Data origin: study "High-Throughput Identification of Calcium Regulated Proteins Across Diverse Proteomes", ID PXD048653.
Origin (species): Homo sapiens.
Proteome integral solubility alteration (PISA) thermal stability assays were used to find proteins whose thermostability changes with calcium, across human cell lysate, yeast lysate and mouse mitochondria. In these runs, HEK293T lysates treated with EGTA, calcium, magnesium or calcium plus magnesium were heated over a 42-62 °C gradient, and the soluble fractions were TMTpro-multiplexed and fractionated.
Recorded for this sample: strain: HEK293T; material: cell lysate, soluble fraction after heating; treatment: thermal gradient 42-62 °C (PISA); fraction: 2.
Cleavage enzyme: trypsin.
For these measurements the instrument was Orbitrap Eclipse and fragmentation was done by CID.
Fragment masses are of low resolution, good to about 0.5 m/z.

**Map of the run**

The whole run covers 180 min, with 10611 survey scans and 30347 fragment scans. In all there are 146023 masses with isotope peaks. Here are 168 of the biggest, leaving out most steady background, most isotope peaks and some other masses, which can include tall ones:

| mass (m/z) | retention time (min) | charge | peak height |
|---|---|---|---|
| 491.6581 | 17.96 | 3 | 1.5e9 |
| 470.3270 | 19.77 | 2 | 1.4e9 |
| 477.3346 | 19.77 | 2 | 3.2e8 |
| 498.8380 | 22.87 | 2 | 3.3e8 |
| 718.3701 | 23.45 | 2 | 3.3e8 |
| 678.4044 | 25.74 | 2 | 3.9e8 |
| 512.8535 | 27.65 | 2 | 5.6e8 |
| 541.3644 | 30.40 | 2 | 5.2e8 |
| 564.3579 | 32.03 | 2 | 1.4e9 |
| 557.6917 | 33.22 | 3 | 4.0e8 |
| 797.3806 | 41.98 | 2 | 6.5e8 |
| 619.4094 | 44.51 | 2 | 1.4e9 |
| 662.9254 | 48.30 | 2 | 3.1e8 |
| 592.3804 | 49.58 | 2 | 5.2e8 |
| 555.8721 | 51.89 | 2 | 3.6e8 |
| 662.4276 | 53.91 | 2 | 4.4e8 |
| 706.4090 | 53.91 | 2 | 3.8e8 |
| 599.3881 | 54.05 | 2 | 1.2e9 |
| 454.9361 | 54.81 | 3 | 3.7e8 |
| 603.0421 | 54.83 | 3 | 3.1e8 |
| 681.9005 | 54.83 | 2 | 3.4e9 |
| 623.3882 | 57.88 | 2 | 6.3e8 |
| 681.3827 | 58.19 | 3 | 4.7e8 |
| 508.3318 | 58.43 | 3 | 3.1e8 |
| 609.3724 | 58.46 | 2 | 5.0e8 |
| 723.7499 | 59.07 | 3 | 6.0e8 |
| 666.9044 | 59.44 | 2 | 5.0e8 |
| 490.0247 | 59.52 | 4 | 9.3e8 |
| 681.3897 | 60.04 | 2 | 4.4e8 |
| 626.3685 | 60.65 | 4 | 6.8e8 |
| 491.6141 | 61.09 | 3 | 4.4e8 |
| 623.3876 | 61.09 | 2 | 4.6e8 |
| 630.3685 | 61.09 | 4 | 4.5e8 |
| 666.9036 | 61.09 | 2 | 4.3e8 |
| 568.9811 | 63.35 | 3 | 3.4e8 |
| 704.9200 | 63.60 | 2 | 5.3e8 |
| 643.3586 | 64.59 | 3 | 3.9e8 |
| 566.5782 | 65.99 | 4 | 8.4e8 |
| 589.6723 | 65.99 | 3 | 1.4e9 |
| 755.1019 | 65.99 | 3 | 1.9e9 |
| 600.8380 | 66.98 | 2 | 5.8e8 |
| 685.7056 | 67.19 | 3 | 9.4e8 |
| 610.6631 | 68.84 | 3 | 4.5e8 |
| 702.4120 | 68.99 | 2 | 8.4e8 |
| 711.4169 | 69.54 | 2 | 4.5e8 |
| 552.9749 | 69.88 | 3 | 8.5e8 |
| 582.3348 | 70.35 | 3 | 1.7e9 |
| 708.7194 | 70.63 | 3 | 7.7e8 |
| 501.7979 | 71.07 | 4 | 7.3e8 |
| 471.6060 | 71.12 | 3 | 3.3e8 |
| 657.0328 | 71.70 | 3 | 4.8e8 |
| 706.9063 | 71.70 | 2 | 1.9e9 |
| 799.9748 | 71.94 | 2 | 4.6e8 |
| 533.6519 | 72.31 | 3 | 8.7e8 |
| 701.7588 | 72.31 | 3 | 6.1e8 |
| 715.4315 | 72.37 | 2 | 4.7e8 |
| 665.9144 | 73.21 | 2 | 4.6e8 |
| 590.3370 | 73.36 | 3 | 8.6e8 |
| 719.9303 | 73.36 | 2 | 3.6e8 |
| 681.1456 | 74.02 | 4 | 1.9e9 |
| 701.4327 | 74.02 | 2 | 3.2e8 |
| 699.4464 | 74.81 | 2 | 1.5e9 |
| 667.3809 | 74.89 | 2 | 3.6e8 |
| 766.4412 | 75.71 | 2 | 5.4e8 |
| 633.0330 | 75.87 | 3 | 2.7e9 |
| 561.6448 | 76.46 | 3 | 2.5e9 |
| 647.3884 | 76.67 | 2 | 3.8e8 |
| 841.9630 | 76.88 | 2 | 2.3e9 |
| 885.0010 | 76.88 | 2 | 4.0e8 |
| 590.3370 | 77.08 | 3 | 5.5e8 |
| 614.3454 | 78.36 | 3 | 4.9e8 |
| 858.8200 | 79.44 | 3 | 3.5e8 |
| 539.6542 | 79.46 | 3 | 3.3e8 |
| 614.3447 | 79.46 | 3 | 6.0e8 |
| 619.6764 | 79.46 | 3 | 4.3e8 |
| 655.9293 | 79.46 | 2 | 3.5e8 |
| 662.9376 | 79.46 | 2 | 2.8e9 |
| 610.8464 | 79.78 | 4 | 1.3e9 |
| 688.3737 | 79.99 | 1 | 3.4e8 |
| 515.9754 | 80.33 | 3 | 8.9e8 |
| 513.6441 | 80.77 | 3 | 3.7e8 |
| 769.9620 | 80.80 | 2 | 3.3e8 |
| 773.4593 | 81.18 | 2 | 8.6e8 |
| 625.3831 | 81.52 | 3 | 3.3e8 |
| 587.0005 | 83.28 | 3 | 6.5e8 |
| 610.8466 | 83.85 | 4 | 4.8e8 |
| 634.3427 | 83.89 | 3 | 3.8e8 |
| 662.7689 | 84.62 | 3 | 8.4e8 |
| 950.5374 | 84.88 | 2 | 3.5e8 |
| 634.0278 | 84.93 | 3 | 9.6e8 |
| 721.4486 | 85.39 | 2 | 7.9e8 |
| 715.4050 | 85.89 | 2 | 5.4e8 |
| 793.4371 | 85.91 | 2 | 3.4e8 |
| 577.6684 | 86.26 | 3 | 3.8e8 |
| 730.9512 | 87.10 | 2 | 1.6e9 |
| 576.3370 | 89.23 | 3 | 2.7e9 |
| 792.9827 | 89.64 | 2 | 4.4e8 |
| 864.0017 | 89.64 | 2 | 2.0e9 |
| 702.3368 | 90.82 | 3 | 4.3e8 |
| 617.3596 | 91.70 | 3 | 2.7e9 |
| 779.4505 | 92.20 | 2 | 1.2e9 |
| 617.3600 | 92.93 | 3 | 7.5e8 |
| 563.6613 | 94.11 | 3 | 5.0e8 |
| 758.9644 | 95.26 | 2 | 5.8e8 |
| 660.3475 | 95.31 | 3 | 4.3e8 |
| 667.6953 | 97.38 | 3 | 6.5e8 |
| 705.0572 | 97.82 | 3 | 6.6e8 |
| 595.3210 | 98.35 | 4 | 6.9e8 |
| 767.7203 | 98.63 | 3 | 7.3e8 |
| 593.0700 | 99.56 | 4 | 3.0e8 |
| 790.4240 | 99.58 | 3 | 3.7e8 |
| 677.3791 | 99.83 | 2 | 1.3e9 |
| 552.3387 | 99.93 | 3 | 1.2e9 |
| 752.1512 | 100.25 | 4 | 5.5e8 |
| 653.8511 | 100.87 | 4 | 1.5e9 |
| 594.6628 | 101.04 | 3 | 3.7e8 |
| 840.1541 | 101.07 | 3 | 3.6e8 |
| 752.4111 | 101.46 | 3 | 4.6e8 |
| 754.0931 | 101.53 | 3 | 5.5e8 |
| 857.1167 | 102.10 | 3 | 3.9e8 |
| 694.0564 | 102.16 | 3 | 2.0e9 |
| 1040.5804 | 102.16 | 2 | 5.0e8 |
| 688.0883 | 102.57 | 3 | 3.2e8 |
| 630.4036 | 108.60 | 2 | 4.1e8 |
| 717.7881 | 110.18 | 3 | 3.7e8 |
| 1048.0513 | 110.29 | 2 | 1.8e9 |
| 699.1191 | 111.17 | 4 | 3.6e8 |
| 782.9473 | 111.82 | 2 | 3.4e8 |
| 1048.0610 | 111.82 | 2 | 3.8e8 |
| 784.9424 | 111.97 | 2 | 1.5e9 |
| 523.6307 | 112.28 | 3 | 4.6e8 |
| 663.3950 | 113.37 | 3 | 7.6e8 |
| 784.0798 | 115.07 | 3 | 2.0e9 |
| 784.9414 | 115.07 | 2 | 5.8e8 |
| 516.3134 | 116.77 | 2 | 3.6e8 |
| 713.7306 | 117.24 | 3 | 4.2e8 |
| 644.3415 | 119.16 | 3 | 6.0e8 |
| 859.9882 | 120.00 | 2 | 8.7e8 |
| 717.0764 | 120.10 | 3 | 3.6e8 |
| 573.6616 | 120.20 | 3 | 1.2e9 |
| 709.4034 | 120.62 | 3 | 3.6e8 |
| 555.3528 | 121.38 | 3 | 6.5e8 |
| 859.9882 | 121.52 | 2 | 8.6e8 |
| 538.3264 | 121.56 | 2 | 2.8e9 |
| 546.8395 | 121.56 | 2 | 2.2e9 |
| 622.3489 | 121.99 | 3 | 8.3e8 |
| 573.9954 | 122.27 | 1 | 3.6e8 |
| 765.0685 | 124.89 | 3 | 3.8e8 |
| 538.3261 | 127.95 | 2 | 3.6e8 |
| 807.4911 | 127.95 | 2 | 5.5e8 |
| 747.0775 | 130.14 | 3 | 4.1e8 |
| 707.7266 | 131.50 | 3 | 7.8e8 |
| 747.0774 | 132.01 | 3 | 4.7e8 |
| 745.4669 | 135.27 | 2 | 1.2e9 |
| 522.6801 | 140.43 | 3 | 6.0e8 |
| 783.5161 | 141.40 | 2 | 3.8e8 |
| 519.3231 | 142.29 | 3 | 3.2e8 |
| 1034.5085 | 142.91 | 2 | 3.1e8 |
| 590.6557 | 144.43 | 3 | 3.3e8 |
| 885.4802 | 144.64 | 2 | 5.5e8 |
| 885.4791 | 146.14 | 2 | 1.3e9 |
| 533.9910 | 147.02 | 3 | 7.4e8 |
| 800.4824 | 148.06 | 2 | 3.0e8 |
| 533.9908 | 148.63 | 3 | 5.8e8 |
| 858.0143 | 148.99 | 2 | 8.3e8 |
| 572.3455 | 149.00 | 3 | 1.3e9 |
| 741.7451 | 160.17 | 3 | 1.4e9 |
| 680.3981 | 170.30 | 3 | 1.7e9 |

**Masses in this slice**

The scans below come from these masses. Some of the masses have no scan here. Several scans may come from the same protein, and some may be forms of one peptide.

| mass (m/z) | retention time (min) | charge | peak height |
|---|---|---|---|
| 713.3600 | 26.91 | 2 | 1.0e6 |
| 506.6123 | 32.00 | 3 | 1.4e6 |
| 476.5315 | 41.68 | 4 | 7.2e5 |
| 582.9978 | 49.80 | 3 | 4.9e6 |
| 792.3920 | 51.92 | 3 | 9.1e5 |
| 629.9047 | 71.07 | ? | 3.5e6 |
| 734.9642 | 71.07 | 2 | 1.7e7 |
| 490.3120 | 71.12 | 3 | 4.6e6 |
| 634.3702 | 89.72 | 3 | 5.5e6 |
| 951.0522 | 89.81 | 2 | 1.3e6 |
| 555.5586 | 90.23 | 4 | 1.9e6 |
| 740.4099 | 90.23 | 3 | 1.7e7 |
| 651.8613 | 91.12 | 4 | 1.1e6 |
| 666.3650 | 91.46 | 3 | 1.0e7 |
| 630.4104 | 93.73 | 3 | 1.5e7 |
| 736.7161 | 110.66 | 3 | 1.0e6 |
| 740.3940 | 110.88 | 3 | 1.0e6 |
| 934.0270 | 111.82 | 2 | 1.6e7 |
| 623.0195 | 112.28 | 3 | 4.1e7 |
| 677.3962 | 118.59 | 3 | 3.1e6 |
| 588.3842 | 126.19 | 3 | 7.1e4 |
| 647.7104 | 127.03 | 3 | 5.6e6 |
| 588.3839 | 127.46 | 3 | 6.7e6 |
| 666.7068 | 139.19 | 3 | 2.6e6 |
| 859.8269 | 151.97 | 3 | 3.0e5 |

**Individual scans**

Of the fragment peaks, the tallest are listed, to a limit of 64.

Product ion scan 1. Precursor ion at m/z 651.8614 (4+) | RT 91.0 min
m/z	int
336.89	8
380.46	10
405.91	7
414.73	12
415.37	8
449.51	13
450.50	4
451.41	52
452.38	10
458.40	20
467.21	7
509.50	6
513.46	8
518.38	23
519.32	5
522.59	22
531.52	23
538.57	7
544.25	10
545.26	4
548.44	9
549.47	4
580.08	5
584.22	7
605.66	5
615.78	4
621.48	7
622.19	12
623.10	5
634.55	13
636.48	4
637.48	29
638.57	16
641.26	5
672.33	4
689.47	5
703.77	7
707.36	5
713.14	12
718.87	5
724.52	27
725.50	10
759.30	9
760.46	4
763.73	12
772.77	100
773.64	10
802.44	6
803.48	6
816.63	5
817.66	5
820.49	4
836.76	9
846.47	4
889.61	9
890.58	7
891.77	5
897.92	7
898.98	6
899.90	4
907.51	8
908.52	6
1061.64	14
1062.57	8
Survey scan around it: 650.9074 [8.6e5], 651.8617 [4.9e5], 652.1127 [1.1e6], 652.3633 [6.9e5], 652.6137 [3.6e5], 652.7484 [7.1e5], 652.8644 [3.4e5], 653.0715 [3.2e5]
What each peak is: y1 +K[+304.2071] = 451.41 | y2 +W = 637.48 | y3 +S = 724.52 | y12^2 = 772.77 | y13^2 +Q = 836.76 | b2 +[+304.2071]-VN = 518.38 | b4^2 +PG = 336.89 | b5^2 +S = 380.46 | b6 +S = 846.47 | b8 +SQ = 1061.64 | b8^2 = 531.52 | y12-H2O^2 = 763.73 | y1+i = 452.38 | b2+i = 519.32 | y2+i = 638.57 | y3+i = 725.50 | b8+i = 1062.57
Top candidate: [+304.2071]-VNPGSSSQPPPVTAGSLSWK[+304.2071] - 99%
Protein: LIM domain transcription factor LMO4 (LMO4, P61968)

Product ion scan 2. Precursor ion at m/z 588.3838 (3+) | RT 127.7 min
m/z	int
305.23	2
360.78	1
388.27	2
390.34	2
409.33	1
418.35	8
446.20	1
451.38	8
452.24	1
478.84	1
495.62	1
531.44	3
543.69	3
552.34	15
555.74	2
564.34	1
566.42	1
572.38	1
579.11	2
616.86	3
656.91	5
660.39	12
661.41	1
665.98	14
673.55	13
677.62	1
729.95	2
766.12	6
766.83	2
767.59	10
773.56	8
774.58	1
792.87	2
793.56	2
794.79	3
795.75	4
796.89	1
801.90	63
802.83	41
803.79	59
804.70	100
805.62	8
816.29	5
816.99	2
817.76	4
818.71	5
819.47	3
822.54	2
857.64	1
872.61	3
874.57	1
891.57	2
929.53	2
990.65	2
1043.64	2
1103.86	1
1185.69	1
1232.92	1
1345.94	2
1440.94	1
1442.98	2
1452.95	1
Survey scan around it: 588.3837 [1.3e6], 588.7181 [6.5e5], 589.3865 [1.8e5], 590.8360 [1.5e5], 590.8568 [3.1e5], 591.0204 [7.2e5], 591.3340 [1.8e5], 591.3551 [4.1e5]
What each peak is: y1 +K[+304.2071] = 451.38 | y5 = 891.57 | y6 +V = 990.65 | y7^2 +I = 552.34 | y8^2 +E = 616.86 | y9 +L = 1345.94 | y9^2 = 673.55 | b1 +[+304.2071]-I = 418.35 | b2 +L = 531.44 | b3 +E = 660.39 | b4 +I = 773.56 | b5 +V = 872.61 | b7 +GN = 1043.64 | b9^2 +IR = 656.91 | y1+i = 452.24 | b3+i = 661.41 | b4+i = 774.58
Top candidate: [+304.2071]-ILEIVGNIRK[+304.2071] - 99%
Protein: Coiled-coil domain-containing protein 22 (CCDC22, O60826)

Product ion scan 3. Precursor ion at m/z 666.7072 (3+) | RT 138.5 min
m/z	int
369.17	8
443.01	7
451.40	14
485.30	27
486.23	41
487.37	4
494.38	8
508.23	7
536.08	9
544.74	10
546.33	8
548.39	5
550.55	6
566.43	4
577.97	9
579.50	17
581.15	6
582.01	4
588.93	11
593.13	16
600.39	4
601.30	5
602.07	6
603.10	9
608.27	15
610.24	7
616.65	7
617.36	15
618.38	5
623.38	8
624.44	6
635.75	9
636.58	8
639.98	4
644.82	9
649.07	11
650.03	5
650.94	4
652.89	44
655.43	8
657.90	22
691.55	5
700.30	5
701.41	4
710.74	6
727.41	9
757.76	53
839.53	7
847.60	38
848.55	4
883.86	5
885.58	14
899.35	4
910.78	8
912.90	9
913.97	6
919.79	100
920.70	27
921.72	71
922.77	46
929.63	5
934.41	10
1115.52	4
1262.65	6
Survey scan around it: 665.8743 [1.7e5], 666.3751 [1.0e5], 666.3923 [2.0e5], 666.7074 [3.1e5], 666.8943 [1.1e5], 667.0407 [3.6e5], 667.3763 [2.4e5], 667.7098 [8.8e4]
What each peak is: y3 +YFR = 485.30 | y4 +D = 600.39 | b3^2 +[+304.2071]-K[+304.2071]FW = 536.08 | b4^2 +S = 579.50 | b5^2 +L = 635.75 | b7^2 +QD = 757.76 | b9^2 +YF = 912.90
Top candidate: [+304.2071]-K[+304.2071]FWSLQDYFR - 90%
Protein: THO complex subunit 1 (THOC1, Q96FV9)

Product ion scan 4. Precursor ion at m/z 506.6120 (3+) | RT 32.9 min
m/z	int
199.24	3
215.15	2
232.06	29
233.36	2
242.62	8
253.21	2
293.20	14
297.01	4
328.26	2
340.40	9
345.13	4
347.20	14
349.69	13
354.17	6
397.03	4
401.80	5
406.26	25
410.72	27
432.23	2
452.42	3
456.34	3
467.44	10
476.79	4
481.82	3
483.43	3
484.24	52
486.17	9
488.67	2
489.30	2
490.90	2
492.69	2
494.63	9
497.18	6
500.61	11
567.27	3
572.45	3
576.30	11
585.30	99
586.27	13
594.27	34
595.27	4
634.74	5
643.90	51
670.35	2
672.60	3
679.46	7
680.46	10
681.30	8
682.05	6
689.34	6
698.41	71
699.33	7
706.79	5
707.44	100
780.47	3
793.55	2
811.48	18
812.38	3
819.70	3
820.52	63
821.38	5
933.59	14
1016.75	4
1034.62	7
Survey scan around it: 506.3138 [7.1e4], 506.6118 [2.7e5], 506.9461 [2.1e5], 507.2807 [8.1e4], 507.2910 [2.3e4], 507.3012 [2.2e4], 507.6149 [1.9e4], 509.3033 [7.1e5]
What each peak is: y2 +GR = 232.06 | y3 +D = 347.20 | y4 +H = 484.24 | y4^2 = 242.62 | y5 +T = 585.30 | y5^2 = 293.20 | y6 +L = 698.41 | y6^2 = 349.69 | y7 +L = 811.48 | y7^2 = 406.26 | b3 +[+304.2071]-SDS = 594.27 | b4 +I = 707.44 | b5 +L = 820.52 | b5^2 = 410.72 | b6 +L = 933.59 | b6^2 = 467.44 | b7 +T = 1034.62 | b9^2 +HD = 643.90 | b10^2 +G = 672.60 | y2-NH3 = 215.15 | y5-H2O = 567.27 | b2-H2O = 489.30 | b3-H2O = 576.30 | b5-H2O^2 = 401.80 | a4 = 679.46 | p-H2O^3 = 500.61 | b3+i = 595.27 | y6+i = 699.33 | y7+i = 812.38 | b5+i = 821.38
Top candidate: [+304.2071]-SDSILLTHDGR - 99%
Protein: Serine/threonine-protein kinase PAK 4 (PAK4, O96013)

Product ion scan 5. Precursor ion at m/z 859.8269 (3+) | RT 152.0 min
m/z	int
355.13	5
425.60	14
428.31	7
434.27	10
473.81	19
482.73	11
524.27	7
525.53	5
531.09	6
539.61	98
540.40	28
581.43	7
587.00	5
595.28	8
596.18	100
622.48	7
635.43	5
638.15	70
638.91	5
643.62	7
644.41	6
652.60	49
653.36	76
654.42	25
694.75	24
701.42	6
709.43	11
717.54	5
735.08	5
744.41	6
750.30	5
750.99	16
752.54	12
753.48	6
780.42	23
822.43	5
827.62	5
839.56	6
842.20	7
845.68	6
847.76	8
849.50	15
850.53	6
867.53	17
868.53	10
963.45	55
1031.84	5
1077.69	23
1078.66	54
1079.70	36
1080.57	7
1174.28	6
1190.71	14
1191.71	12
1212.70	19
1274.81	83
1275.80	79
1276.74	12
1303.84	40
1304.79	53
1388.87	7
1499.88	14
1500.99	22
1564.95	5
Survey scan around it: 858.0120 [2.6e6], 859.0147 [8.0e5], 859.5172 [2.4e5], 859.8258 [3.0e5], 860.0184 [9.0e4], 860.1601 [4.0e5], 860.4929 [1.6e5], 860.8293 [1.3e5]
What each peak is: y4 = 428.31 | y6 +PQ = 653.36 | y7 +V = 752.54 | y10 +PTQ = 1078.66 | y12 +PV = 1274.81 | y12^2 = 638.15 | y13^2 +L = 694.75 | y14 +L = 1500.99 | b1 +[+304.2071]-E = 434.27 | b2 +F = 581.43 | b3 +Q = 709.43 | b4 +A = 780.42 | b5 +S = 867.53 | b7 +PL = 1077.69 | b8 +L = 1190.71 | b8^2 = 596.18 | b9 +L = 1303.84 | b9^2 = 652.60 | b11 +PV = 1499.88 | b15^2 = 963.45 | y6-H2O = 635.43 | a5 = 839.56 | y10^2 or b7^2 = 539.61 | b5-H2O or b13^2 = 849.50 | y6+i = 654.42 | y7+i = 753.48 | b5+i = 868.53 | y10+i = 1079.70 | b8+i = 1191.71 | y12+i = 1275.80
Top candidate: [+304.2071]-EFQASPLLLPVPTQVPQPVGR - 99%
Protein: Coiled-coil domain-containing protein 22 (CCDC22, O60826)

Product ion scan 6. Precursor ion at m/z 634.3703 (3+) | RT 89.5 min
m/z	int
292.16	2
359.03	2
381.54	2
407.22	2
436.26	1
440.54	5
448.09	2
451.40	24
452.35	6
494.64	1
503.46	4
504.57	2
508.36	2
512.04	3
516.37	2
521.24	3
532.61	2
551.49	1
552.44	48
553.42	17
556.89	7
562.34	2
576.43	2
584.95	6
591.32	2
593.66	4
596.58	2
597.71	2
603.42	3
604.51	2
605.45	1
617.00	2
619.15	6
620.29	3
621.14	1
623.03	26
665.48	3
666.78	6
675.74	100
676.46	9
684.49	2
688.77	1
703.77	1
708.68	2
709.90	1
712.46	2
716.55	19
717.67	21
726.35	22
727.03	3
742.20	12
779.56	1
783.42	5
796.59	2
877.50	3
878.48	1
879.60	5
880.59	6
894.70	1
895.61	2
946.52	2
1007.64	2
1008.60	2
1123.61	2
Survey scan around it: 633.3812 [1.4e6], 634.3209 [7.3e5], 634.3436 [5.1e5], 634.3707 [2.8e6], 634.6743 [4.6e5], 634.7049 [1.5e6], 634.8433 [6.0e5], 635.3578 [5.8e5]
What each peak is: y1 +K[+304.2071] = 451.40 | y2 +T = 552.44 | y3 +L = 665.48 | y6^2 +QN[+0.9840]N = 512.04 | y7^2 +Y = 593.66 | y10^2 +NAI = 742.20 | b3 +[+304.2071]-LNA = 603.42 | b4 +I = 716.55 | b5 +Y = 879.60 | b5^2 = 440.54 | b6 +Q = 1007.64 | b9^2 +N[+0.9840]NL = 675.74 | b10^2 +T = 726.35 | y9-H2O^2 = 676.46 | y1+i = 452.35 | y2+i = 553.42
Top candidate: [+304.2071]-LNAIYQN[+0.9840]NLTK[+304.2071] - 85% / [+304.2071]-LNAIYQNN[+0.9840]LTK[+304.2071] - 10%
Positional isomers that this scan does not fully resolve.
Protein: Glutathione reductase, mitochondrial (GSR, P00390)

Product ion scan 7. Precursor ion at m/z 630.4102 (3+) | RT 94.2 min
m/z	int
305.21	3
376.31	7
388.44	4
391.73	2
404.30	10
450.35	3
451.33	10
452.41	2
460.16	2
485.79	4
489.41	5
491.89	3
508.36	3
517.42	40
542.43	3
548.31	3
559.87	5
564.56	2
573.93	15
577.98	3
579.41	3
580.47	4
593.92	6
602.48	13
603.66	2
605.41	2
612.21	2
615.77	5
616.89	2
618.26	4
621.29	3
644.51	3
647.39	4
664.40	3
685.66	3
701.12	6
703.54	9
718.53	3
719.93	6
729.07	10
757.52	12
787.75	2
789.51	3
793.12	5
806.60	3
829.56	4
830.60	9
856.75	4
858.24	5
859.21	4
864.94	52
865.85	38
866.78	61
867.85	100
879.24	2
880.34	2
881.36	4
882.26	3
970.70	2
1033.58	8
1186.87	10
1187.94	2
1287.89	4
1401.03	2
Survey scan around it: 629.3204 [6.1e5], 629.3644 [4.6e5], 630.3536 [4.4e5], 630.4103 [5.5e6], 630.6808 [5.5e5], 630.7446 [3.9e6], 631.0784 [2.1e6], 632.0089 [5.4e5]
What each peak is: y1 +K[+304.2071] = 451.33 | y5 = 806.60 | y9 = 1186.87 | y9^2 = 593.92 | y10 +T = 1287.89 | y10^2 = 644.51 | y11 +L = 1401.03 | y11^2 = 701.12 | y12^2 +L = 757.52 | b1 +[+304.2071]-A = 376.31 | b2 +L = 489.41 | b3 +L = 602.48 | b4 +T = 703.54 | b6^2 +PV = 450.35 | b7 +A = 970.70 | b8^2 +I = 542.43 | b9^2 +A = 577.98 | b12^2 +AGR = 719.93 | y4-NH3 = 718.53 | y5-NH3 = 789.51 | y1+i = 452.41 | b3+i = 603.66 | y9+i = 1187.94
Top candidate: [+304.2071]-ALLTPVAIAAGRK[+304.2071] - 99%
Protein: Glutathione reductase, mitochondrial (GSR, P00390)

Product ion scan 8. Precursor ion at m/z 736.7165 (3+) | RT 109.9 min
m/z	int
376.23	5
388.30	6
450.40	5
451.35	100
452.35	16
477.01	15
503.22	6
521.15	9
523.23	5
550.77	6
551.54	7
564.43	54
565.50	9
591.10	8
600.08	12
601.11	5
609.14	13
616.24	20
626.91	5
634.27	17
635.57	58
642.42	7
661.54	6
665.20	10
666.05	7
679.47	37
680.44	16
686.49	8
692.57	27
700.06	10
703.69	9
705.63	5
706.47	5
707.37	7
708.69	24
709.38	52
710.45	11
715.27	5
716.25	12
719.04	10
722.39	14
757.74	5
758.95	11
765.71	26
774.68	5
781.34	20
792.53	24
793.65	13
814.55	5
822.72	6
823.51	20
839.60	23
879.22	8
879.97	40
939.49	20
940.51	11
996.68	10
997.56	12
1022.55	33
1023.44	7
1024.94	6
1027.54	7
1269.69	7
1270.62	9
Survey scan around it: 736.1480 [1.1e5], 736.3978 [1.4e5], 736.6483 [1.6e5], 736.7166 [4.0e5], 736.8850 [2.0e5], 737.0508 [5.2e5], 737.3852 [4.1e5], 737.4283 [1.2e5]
What each peak is: y1 +K[+304.2071] = 451.35 | y2 +L = 564.43 | y3 +D = 679.47 | y4 +L = 792.53 | b2 +[+304.2071]-SM = 523.23 | b4 +GE = 709.38 | b6 +TE = 939.49 | b9^2 +SGD = 600.08 | b12^2 +AFL = 765.71 | y3-H2O = 661.54 | y9^2 or b10^2 = 635.57 | y10^2 or b11-H2O^2 = 700.06 | y1+i = 452.35 | y2+i = 565.50 | y3+i = 680.44 | b4+i = 710.45 | y4+i = 793.65 | b6+i = 940.51
Top candidate: [+304.2071]-SMGETESGDAFLDLK[+304.2071] - 99%
Protein: Eukaryotic translation initiation factor 4E transporter (EIF4ENIF1, Q9NRA8)

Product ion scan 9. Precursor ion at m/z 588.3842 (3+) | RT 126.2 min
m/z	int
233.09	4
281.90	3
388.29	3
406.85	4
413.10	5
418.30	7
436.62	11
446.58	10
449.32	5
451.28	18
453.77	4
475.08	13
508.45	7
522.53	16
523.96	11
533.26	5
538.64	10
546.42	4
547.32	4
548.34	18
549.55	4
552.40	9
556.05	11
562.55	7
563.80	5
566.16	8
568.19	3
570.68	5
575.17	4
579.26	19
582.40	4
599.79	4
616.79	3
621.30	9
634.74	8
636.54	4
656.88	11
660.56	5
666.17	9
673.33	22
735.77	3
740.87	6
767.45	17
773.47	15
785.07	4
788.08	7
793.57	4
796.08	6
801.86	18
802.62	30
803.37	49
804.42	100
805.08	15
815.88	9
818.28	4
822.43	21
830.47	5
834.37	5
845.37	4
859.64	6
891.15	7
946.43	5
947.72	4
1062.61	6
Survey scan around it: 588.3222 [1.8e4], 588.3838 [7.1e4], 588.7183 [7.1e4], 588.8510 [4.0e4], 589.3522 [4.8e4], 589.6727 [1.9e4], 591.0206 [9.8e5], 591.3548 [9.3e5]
Same precursor as scan 2, but 2 min earlier. The peaks in common include scan 2's b1, b3, b4, b9^2, y1, y7^2, y8^2 and y9^2.
What each peak is: y1 +K[+304.2071] = 451.28 | y5^2 = 446.58 | y7^2 +IV = 552.40 | y8^2 +E = 616.79 | y9^2 +L = 673.33 | b1 +[+304.2071]-I = 418.30 | b3 +LE = 660.56 | b4 +I = 773.47 | b5^2 +V = 436.62 | b7^2 +GN = 522.53 | b8^2 +I = 579.26 | b9^2 +R = 656.88
Top candidate: [+304.2071]-ILEIVGNIRK[+304.2071] - 90%
Protein: Coiled-coil domain-containing protein 22 (CCDC22, O60826)

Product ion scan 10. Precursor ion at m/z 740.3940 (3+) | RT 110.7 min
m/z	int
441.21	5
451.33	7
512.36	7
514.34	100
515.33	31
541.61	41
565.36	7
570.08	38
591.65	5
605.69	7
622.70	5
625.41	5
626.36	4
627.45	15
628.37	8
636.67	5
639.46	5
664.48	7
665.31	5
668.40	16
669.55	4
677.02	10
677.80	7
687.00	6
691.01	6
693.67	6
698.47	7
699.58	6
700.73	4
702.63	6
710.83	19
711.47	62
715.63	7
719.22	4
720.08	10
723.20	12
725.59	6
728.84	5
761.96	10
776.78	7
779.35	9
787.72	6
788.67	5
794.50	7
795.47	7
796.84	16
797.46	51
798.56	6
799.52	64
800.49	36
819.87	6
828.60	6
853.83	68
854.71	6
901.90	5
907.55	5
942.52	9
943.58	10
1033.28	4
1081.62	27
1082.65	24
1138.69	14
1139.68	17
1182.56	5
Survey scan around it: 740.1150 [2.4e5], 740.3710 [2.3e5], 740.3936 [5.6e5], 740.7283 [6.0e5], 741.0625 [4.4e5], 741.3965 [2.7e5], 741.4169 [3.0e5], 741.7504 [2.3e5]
What each peak is: y4 = 514.34 | y5 +I = 627.45 | y6 +A = 698.47 | y8 +DE = 942.52 | y10 +PV = 1138.69 | y10^2 = 570.08 | y13^2 +PNA = 710.83 | y16^2 +YVM = 907.55 | b3 +[+304.2071]-TYV = 668.40 | b4 +M = 799.52 | b7 +PNA = 1081.62 | b9^2 +PV = 639.46 | b12^2 +DEA = 796.84 | b13^2 +I = 853.83 | y4+i = 515.33 | y5+i = 628.37 | b3+i = 669.55 | b4+i = 800.49 | b7+i = 1082.65
Top candidate: [+304.2071]-TYVMPNAPVDEAIPLER - 99%
Protein: Endonuclease G, mitochondrial (ENDOG, Q14249)

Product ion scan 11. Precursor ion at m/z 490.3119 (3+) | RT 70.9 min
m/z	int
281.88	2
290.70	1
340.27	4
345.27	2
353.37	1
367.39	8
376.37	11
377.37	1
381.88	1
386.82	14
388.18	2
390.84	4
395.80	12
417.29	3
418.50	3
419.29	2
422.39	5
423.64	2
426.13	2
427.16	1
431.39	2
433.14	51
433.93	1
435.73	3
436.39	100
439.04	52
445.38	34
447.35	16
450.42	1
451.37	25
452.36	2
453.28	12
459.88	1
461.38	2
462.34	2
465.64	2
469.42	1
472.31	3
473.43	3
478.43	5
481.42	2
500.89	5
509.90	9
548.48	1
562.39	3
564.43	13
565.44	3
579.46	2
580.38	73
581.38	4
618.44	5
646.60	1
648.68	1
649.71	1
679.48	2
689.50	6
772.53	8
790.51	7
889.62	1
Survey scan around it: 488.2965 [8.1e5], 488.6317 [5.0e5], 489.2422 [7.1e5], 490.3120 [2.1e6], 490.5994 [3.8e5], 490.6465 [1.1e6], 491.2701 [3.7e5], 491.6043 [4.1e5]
What each peak is: y1 +K[+304.2071] = 451.37 | y2 +E = 580.38 | y3 +V = 679.48 | y3^2 = 340.27 | y4^2 +T = 390.84 | b3 +[+304.2071]-SLI = 618.44 | b4 +A = 689.50 | b5 +T = 790.51 | b5^2 = 395.80 | b6 +V = 889.62 | b6^2 = 445.38 | b7^2 +E = 509.90 | y2-H2O = 562.39 | y5-H2O^2 = 417.29 | b5-H2O = 772.53 | b5-H2O^2 = 386.82 | b6-H2O^2 = 436.39 | b7-H2O^2 = 500.89 | y1+i = 452.36 | y2+i = 581.38
Top candidate: [+304.2071]-SLIATVEK[+304.2071] - 99%
Protein: Cullin-4B (CUL4B, Q13620)

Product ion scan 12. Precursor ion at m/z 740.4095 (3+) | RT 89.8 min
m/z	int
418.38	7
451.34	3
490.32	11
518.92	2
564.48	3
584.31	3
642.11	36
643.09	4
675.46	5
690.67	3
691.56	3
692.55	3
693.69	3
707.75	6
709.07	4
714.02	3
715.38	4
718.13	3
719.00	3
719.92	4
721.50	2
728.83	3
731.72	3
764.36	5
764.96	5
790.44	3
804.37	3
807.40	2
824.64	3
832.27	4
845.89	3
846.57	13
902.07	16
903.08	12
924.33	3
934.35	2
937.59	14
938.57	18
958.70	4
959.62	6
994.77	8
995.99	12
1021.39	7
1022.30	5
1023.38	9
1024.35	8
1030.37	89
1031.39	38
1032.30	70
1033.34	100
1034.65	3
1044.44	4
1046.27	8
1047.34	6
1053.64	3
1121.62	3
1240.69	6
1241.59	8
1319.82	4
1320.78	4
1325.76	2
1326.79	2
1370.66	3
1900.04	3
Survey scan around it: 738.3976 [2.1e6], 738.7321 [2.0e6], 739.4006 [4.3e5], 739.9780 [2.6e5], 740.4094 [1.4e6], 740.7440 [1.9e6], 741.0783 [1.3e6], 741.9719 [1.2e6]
What each peak is: y5 = 692.55 | y7 +MN = 937.59 | y10 +GMD = 1240.69 | b1 +[+304.2071]-I = 418.38 | b3^2 +K[+304.2071]E = 490.32 | b6^2 +GMD = 642.11 | b7^2 +M = 707.75 | b12^2 = 1023.38 | y5-NH3 = 675.46
Top candidate: [+304.2071]-IK[+304.2071]EGMDMNYIIQR - 99%
Protein: SAP30-binding protein (SAP30BP, Q9UHR5)

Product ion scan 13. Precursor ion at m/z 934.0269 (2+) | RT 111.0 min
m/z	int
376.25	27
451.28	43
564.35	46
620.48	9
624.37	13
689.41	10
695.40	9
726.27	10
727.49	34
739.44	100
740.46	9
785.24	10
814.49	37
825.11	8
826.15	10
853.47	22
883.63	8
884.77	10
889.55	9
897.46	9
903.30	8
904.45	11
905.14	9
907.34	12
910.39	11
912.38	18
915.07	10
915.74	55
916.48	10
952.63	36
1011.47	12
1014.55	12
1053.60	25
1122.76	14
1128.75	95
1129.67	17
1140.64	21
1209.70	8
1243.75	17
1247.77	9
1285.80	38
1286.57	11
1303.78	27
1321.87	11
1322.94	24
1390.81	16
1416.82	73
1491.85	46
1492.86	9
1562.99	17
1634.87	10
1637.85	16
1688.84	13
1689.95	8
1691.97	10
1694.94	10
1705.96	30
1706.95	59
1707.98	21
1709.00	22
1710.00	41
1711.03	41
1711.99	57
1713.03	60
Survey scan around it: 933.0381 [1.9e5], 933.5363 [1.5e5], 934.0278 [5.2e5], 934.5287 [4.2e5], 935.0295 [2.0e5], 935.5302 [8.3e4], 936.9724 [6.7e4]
What each peak is: y1 +K[+304.2071] = 451.28 | y2 +L = 564.35 | y3 +Y = 727.49 | y4 +S = 814.49 | y5 +T = 915.74 | y6 +V = 1014.55 | y7 +N = 1128.75 | y8 +D = 1243.75 | y9 +F = 1390.81 | y10 +T = 1491.85 | b1 +[+304.2071]-A = 376.25 | b3 +TF = 624.37 | b4 +D = 739.44 | b5 +N = 853.47 | b6 +V = 952.63 | b7 +T = 1053.60 | b8 +S = 1140.64 | b9 +Y = 1303.78 | b10 +L = 1416.82 | b4+i = 740.46 | y7+i = 1129.67 | y10+i = 1492.86
Top candidate: [+304.2071]-ATFDNVTSYLK[+304.2071] - 99%
Protein: tRNA (guanine-N(7)-)-methyltransferase non-catalytic subunit WDR4 (WDR4, P57081)

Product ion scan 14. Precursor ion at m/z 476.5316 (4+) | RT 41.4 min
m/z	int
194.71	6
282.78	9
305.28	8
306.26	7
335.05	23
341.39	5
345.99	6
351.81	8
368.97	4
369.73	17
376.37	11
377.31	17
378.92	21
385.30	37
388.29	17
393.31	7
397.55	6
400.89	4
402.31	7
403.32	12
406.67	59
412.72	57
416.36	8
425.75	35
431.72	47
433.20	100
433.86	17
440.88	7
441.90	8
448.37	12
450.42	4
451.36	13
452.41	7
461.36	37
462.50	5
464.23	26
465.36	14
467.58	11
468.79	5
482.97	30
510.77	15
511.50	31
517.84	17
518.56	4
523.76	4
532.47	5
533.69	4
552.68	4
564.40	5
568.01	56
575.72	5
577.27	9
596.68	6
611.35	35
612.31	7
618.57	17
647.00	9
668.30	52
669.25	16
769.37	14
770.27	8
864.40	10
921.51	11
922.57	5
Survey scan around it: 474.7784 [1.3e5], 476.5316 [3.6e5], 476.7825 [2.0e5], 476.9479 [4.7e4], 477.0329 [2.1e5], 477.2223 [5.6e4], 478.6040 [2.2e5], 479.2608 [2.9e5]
What each peak is: y3 +EC[+57.0215]R = 464.23 | y4 +F = 611.35 | y5 +G = 668.30 | y6 +T = 769.37 | y6^2 = 385.30 | y7^2 +L = 441.90 | b3^2 +[+304.2071]-KK[+304.2071]V = 482.97 | b4^2 +G = 511.50 | b5^2 +L = 568.01 | b6^2 +T = 618.57 | b6^3 = 412.72 | b7^2 +G = 647.00 | b7^3 = 431.72 | b10^3 +FEC[+57.0215] = 577.27 | y6-H2O^2 = 376.37 | y8-H2O^2 = 461.36 | y2 or y5^2 = 335.05 | y4+i = 612.31 | y5+i = 669.25 | y6+i = 770.27
Top candidate: [+304.2071]-KK[+304.2071]VGLTGFEC[+57.0215]R - 55% / K[+304.2071]K[+304.2071]VGLTGFEC[+57.0215]R - 40%
Positional isomers that this scan does not fully resolve.
Protein: AN1-type zinc finger protein 6 (ZFAND6, Q6FIF0)

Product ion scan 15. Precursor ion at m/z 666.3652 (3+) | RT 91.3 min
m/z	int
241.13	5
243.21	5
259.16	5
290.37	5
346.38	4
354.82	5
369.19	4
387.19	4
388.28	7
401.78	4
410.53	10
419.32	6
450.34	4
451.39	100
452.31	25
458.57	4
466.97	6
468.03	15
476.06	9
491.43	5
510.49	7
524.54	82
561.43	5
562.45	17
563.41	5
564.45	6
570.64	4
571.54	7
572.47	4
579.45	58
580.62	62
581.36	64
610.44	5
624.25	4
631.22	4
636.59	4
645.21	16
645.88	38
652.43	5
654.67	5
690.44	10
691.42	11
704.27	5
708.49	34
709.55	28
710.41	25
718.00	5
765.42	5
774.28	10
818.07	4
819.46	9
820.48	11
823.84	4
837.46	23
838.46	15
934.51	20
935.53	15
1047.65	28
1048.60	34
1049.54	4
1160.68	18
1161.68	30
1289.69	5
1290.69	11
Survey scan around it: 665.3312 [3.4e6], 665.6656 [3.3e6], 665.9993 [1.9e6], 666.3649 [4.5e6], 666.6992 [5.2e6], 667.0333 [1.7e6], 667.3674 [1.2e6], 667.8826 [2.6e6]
What each peak is: y1 +K[+304.2071] = 451.39 | y2 +Q = 579.45 | y2^2 = 290.37 | y3 +E = 708.49 | y3^2 = 354.82 | y4 +E = 837.46 | y4^2 = 419.32 | y5^2 +L = 476.06 | y8^2 +EDL = 654.67 | b1 +[+304.2071]-W = 491.43 | b3 +AQ = 690.44 | b4 +E = 819.46 | b5 +D = 934.51 | b5^2 = 468.03 | b6 +L = 1047.65 | b6^2 = 524.54 | b7 +L = 1160.68 | b7^2 = 580.62 | b8 +E = 1289.69 | b10^2 +EQ = 774.28 | y2-H2O = 561.43 | y3-NH3 = 691.42 | y4-NH3 = 820.48 | y5-H2O^2 = 466.97 | y7-NH3 = 1161.68 | b8-H2O^2 = 636.59 | b4^2 or y4-H2O^2 = 410.53 | b2 or y2-NH3 = 562.45 | y1+i = 452.31 | y4+i = 838.46 | b5+i = 935.53
Top candidate: [+304.2071]-WAQEDLLEEQK[+304.2071] - 99%
Protein: Transcriptional adapter 3 (TADA3, O75528)

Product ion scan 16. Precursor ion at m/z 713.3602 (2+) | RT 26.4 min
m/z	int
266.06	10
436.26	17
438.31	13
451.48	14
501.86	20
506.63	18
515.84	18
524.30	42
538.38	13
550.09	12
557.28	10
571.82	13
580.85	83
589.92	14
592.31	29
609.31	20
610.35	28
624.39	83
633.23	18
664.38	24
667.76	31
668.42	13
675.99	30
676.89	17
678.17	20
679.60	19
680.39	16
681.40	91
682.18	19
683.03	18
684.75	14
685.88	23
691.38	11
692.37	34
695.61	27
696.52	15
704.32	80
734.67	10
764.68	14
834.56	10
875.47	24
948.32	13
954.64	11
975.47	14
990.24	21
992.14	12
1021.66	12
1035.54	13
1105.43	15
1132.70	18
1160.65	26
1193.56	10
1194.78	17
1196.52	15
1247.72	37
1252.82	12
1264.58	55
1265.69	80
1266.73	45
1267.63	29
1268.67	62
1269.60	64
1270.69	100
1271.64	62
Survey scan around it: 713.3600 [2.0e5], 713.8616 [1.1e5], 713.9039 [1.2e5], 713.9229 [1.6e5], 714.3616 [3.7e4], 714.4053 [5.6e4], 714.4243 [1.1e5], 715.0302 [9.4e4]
What each peak is: y2 +SC[+57.0215] = 266.06 | b1 +[+304.2071]-M = 436.26 | b2 +R = 592.31 | b5 +PGE = 875.47 | b7^2 +AT = 524.30 | b8 +L = 1160.65 | b8^2 = 580.85 | b9 +S = 1247.72 | b9^2 = 624.39 | p-H2O^2 = 704.32
Top candidate: [+304.2071]-MRPGEATLSC[+57.0215] - 80%
Protein: tRNA (guanine-N(7)-)-methyltransferase non-catalytic subunit WDR4 (WDR4, P57081), if the peptide is right

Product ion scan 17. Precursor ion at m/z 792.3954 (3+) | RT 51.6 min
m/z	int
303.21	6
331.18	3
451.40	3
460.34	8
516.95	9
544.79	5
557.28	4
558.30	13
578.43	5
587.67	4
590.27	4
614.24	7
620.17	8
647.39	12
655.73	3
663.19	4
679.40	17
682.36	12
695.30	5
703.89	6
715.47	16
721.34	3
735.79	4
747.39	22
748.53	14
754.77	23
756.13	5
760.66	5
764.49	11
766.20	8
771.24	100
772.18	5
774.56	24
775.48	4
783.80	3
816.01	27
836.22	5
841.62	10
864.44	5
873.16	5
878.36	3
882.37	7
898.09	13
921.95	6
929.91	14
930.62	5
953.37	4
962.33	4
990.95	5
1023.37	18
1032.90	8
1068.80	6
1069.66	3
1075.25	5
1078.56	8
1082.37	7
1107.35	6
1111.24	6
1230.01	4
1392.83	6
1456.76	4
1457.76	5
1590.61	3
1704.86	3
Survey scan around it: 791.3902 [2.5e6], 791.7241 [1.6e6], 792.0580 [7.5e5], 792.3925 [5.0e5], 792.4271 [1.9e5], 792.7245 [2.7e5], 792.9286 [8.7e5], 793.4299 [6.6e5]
What each peak is: y1 +K[+304.2071] = 451.40 | y3 +NR = 721.34 | y5^2 +PT = 460.34 | y8^2 +NM[+15.9949]L = 647.39 | y9^2 +I = 703.89 | y10^2 +S = 747.39 | y11^2 +H = 816.01 | y13^2 +ID = 929.91 | y15^2 +GE = 1023.37 | y15^3 = 682.36 | y17^3 +GC[+57.0215] = 754.77 | b3 +[+42.0106]-AGC[+57.0215] = 331.18 | b8 = 882.37 | b10 +SI = 1082.37 | b13 +NM[+15.9949]L = 1456.76 | a3 = 303.21 | y6^2 or b5 = 516.95
Top candidate: [+42.0106]-AGC[+57.0215]GEIDHSINM[+15.9949]LPTNRK[+304.2071] - 99%
Protein: E3 ubiquitin-protein ligase RNF146 (RNF146, Q9NTX7)

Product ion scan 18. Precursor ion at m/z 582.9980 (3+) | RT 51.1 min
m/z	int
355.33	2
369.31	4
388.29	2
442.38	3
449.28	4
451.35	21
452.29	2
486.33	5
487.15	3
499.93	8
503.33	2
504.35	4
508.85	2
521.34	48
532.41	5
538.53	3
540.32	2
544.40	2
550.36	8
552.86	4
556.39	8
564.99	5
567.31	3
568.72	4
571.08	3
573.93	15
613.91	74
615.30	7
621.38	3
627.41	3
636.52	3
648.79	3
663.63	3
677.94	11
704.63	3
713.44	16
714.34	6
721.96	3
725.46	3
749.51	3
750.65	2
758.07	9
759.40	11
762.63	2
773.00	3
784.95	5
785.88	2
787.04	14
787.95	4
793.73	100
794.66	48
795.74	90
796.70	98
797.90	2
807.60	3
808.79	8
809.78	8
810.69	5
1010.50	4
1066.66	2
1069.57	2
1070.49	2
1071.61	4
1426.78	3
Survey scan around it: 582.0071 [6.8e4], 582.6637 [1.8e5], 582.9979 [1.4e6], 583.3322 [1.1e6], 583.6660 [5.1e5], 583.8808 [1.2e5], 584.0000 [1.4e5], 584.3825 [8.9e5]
What each peak is: y4 = 521.34 | y6 +LD = 749.51 | y8 +C[+57.0215]T = 1010.50 | b1^2 +[+304.2071]-K[+304.2071] = 369.31 | b3^2 +C[+57.0215]T = 499.93 | b4^2 +L = 556.39 | b5^2 +D = 613.91 | b6^2 +Q = 677.94 | b7^2 +A = 713.44 | b8^2 +F = 787.04
Top candidate: [+304.2071]-K[+304.2071]C[+57.0215]TLDQAFR - 99%
Protein: THO complex subunit 1 (THOC1, Q96FV9)

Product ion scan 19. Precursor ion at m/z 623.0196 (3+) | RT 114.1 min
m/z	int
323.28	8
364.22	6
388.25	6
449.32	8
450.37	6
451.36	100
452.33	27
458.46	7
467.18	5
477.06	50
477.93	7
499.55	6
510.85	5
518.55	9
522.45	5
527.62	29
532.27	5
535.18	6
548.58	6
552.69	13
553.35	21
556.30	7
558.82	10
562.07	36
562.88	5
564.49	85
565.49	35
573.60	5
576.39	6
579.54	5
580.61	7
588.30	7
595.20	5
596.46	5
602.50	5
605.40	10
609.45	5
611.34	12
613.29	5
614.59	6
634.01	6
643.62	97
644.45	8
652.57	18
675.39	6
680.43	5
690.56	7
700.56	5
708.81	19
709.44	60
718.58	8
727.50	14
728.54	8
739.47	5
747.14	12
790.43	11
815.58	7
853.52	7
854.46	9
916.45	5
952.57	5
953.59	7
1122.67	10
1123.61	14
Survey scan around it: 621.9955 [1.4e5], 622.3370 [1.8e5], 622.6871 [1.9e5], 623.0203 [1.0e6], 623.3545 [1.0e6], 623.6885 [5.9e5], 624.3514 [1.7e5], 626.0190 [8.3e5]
Same neutral mass as scan 13, in a different charge state, but 3 min later. Recurring here: scan 13's b4, b5, b6, y1, y2 and y3.
What each peak is: y1 +K[+304.2071] = 451.36 | y2 +L = 564.49 | y3 +Y = 727.50 | y5^2 +TS = 458.46 | b4 = 739.47 | b5 +N = 853.52 | b6 +V = 952.57 | b6^2 = 477.06 | b7^2 +T = 527.62 | b9^2 +SY = 652.57 | b10^2 +L = 708.81 | b7-H2O^2 = 518.55 | b8-H2O = 1122.67 | b8-NH3 = 1123.61 | b8-H2O^2 = 562.07 | b9-H2O^2 = 643.62 | a3 = 596.46 | y1+i = 452.33 | y2+i = 565.49 | y3+i = 728.54
Top candidate: [+304.2071]-ATFDNVTSYLK[+304.2071] - 99%
Protein: tRNA (guanine-N(7)-)-methyltransferase non-catalytic subunit WDR4 (WDR4, P57081)

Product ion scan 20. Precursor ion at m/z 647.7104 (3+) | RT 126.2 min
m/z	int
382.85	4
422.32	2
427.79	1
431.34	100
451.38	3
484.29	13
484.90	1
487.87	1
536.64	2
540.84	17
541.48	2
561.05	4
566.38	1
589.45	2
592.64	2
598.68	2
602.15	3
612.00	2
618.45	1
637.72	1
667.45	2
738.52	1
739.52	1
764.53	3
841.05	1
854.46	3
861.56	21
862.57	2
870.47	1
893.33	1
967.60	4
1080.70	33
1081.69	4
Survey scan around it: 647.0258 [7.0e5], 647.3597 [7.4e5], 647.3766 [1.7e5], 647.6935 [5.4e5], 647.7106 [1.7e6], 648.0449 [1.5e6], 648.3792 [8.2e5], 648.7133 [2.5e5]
What each peak is: y1 +K[+304.2071] = 451.38 | y3 +TD = 667.45 | y4 +P = 764.53 | y4^2 = 382.85 | y5 +P = 861.56 | y5^2 = 431.34 | y8^2 +DLL = 602.15 | b5 = 854.46 | b6 +L = 967.60 | b6^2 = 484.29 | b7 +L = 1080.70 | b7^2 = 540.84 | b8^2 +P = 589.45 | y5+i = 862.57 | b7+i = 1081.69
Top candidate: [+304.2071]-TFVSDLLPPTDK[+304.2071] - 99%
Protein: HEAT repeat-containing protein 3 (HEATR3, Q7Z4Q2)

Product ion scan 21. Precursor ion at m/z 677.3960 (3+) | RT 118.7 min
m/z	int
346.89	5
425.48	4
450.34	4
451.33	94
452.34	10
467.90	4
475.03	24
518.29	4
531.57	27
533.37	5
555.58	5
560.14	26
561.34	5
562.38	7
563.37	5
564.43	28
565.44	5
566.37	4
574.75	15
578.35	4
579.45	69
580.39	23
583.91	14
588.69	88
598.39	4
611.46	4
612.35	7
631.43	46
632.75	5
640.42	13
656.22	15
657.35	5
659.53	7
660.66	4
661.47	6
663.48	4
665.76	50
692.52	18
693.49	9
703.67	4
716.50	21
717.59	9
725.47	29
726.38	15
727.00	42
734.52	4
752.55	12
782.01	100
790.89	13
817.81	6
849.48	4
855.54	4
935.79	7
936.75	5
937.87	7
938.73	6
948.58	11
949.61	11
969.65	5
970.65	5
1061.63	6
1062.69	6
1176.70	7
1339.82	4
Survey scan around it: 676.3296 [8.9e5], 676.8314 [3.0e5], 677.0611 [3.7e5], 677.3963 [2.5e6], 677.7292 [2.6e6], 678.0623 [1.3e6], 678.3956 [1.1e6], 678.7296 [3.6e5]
What each peak is: y1 +K[+304.2071] = 451.33 | y2 +Q = 579.45 | y3 +I = 692.52 | y3^2 = 346.89 | y4 +Y = 855.54 | y6 +GG = 969.65 | b3 +[+304.2071]-VSS = 578.35 | b6 +VDG = 849.48 | b7 +V = 948.58 | b7^2 = 475.03 | b8 +L = 1061.63 | b8^2 = 531.57 | b9^2 +G = 560.14 | b10^2 +G = 588.69 | b13^2 +YIQ = 790.89 | y2-NH3 = 562.38 | b4-H2O = 659.53 | y1+i = 452.34 | y2+i = 580.39 | b4-H2O+i = 660.66 | y3+i = 693.49
Top candidate: [+304.2071]-VSSVDGVLGGYIQK[+304.2071] - 99%
Protein: Retinoblastoma-associated protein (RB1, P06400)

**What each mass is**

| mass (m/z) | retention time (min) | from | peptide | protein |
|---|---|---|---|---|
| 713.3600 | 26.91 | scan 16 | [+304.2071]-MRPGEATLSC[+57.0215] (uncertain) | WDR4, if the peptide is right |
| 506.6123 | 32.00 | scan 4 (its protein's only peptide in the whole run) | [+304.2071]-SDSILLTHDGR | PAK4 (rests on one peptide) |
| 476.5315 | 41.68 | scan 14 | [+304.2071]-KK[+304.2071]VGLTGFEC[+57.0215]R (site uncertain) | ZFAND6 |
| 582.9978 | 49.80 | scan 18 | [+304.2071]-K[+304.2071]C[+57.0215]TLDQAFR | THOC1 |
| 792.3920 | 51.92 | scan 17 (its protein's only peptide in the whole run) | [+42.0106]-AGC[+57.0215]GEIDHSINM[+15.9949]LPTNRK[+304.2071] | RNF146 (rests on one peptide) |
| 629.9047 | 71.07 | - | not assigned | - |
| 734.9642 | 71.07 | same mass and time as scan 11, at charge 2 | [+304.2071]-SLIATVEK[+304.2071] | CUL4B |
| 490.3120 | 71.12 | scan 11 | [+304.2071]-SLIATVEK[+304.2071] | CUL4B |
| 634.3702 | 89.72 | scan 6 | [+304.2071]-LNAIYQN[+0.9840]NLTK[+304.2071] (site uncertain) | GSR |
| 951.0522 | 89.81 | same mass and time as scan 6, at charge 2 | [+304.2071]-LNAIYQN[+0.9840]NLTK[+304.2071] (site uncertain) | GSR |
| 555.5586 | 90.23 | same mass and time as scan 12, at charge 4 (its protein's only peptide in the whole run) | [+304.2071]-IK[+304.2071]EGMDMNYIIQR | SAP30BP (rests on one peptide) |
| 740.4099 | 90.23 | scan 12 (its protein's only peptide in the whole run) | [+304.2071]-IK[+304.2071]EGMDMNYIIQR | SAP30BP (rests on one peptide) |
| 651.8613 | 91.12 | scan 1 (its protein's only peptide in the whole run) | [+304.2071]-VNPGSSSQPPPVTAGSLSWK[+304.2071] | LMO4 (rests on one peptide) |
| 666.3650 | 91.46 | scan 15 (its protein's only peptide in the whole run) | [+304.2071]-WAQEDLLEEQK[+304.2071] | TADA3 (rests on one peptide) |
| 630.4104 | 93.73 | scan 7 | [+304.2071]-ALLTPVAIAAGRK[+304.2071] | GSR |
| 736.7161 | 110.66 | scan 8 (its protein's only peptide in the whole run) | [+304.2071]-SMGETESGDAFLDLK[+304.2071] | EIF4ENIF1 (rests on one peptide) |
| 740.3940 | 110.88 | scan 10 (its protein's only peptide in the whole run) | [+304.2071]-TYVMPNAPVDEAIPLER | ENDOG (rests on one peptide) |
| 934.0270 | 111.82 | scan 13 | [+304.2071]-ATFDNVTSYLK[+304.2071] | WDR4 |
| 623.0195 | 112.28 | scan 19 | [+304.2071]-ATFDNVTSYLK[+304.2071] | WDR4 |
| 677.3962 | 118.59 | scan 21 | [+304.2071]-VSSVDGVLGGYIQK[+304.2071] | RB1 |
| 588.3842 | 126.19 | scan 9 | [+304.2071]-ILEIVGNIRK[+304.2071] | CCDC22 |
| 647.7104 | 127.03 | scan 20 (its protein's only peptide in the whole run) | [+304.2071]-TFVSDLLPPTDK[+304.2071] | HEATR3 (rests on one peptide) |
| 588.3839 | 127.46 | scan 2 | [+304.2071]-ILEIVGNIRK[+304.2071] | CCDC22 |
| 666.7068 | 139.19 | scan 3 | [+304.2071]-K[+304.2071]FWSLQDYFR | THOC1 |
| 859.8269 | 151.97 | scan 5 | [+304.2071]-EFQASPLLLPVPTQVPQPVGR | CCDC22 |

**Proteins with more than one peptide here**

- Scans 2, 5 and 9: 2 peptides of Coiled-coil domain-containing protein 22 (CCDC22, O60826). These scans cover residues 182-202 and 497-506 of its 627 residues.
- Scans 3 and 18: 2 peptides of THO complex subunit 1 (THOC1, Q96FV9). These scans cover residues 48-56 and 237-246 of its 657 residues.
- Scans 6 and 7: 2 peptides of Glutathione reductase, mitochondrial (GSR, P00390). These scans cover residues 154-164 and 380-392 of its 522 residues.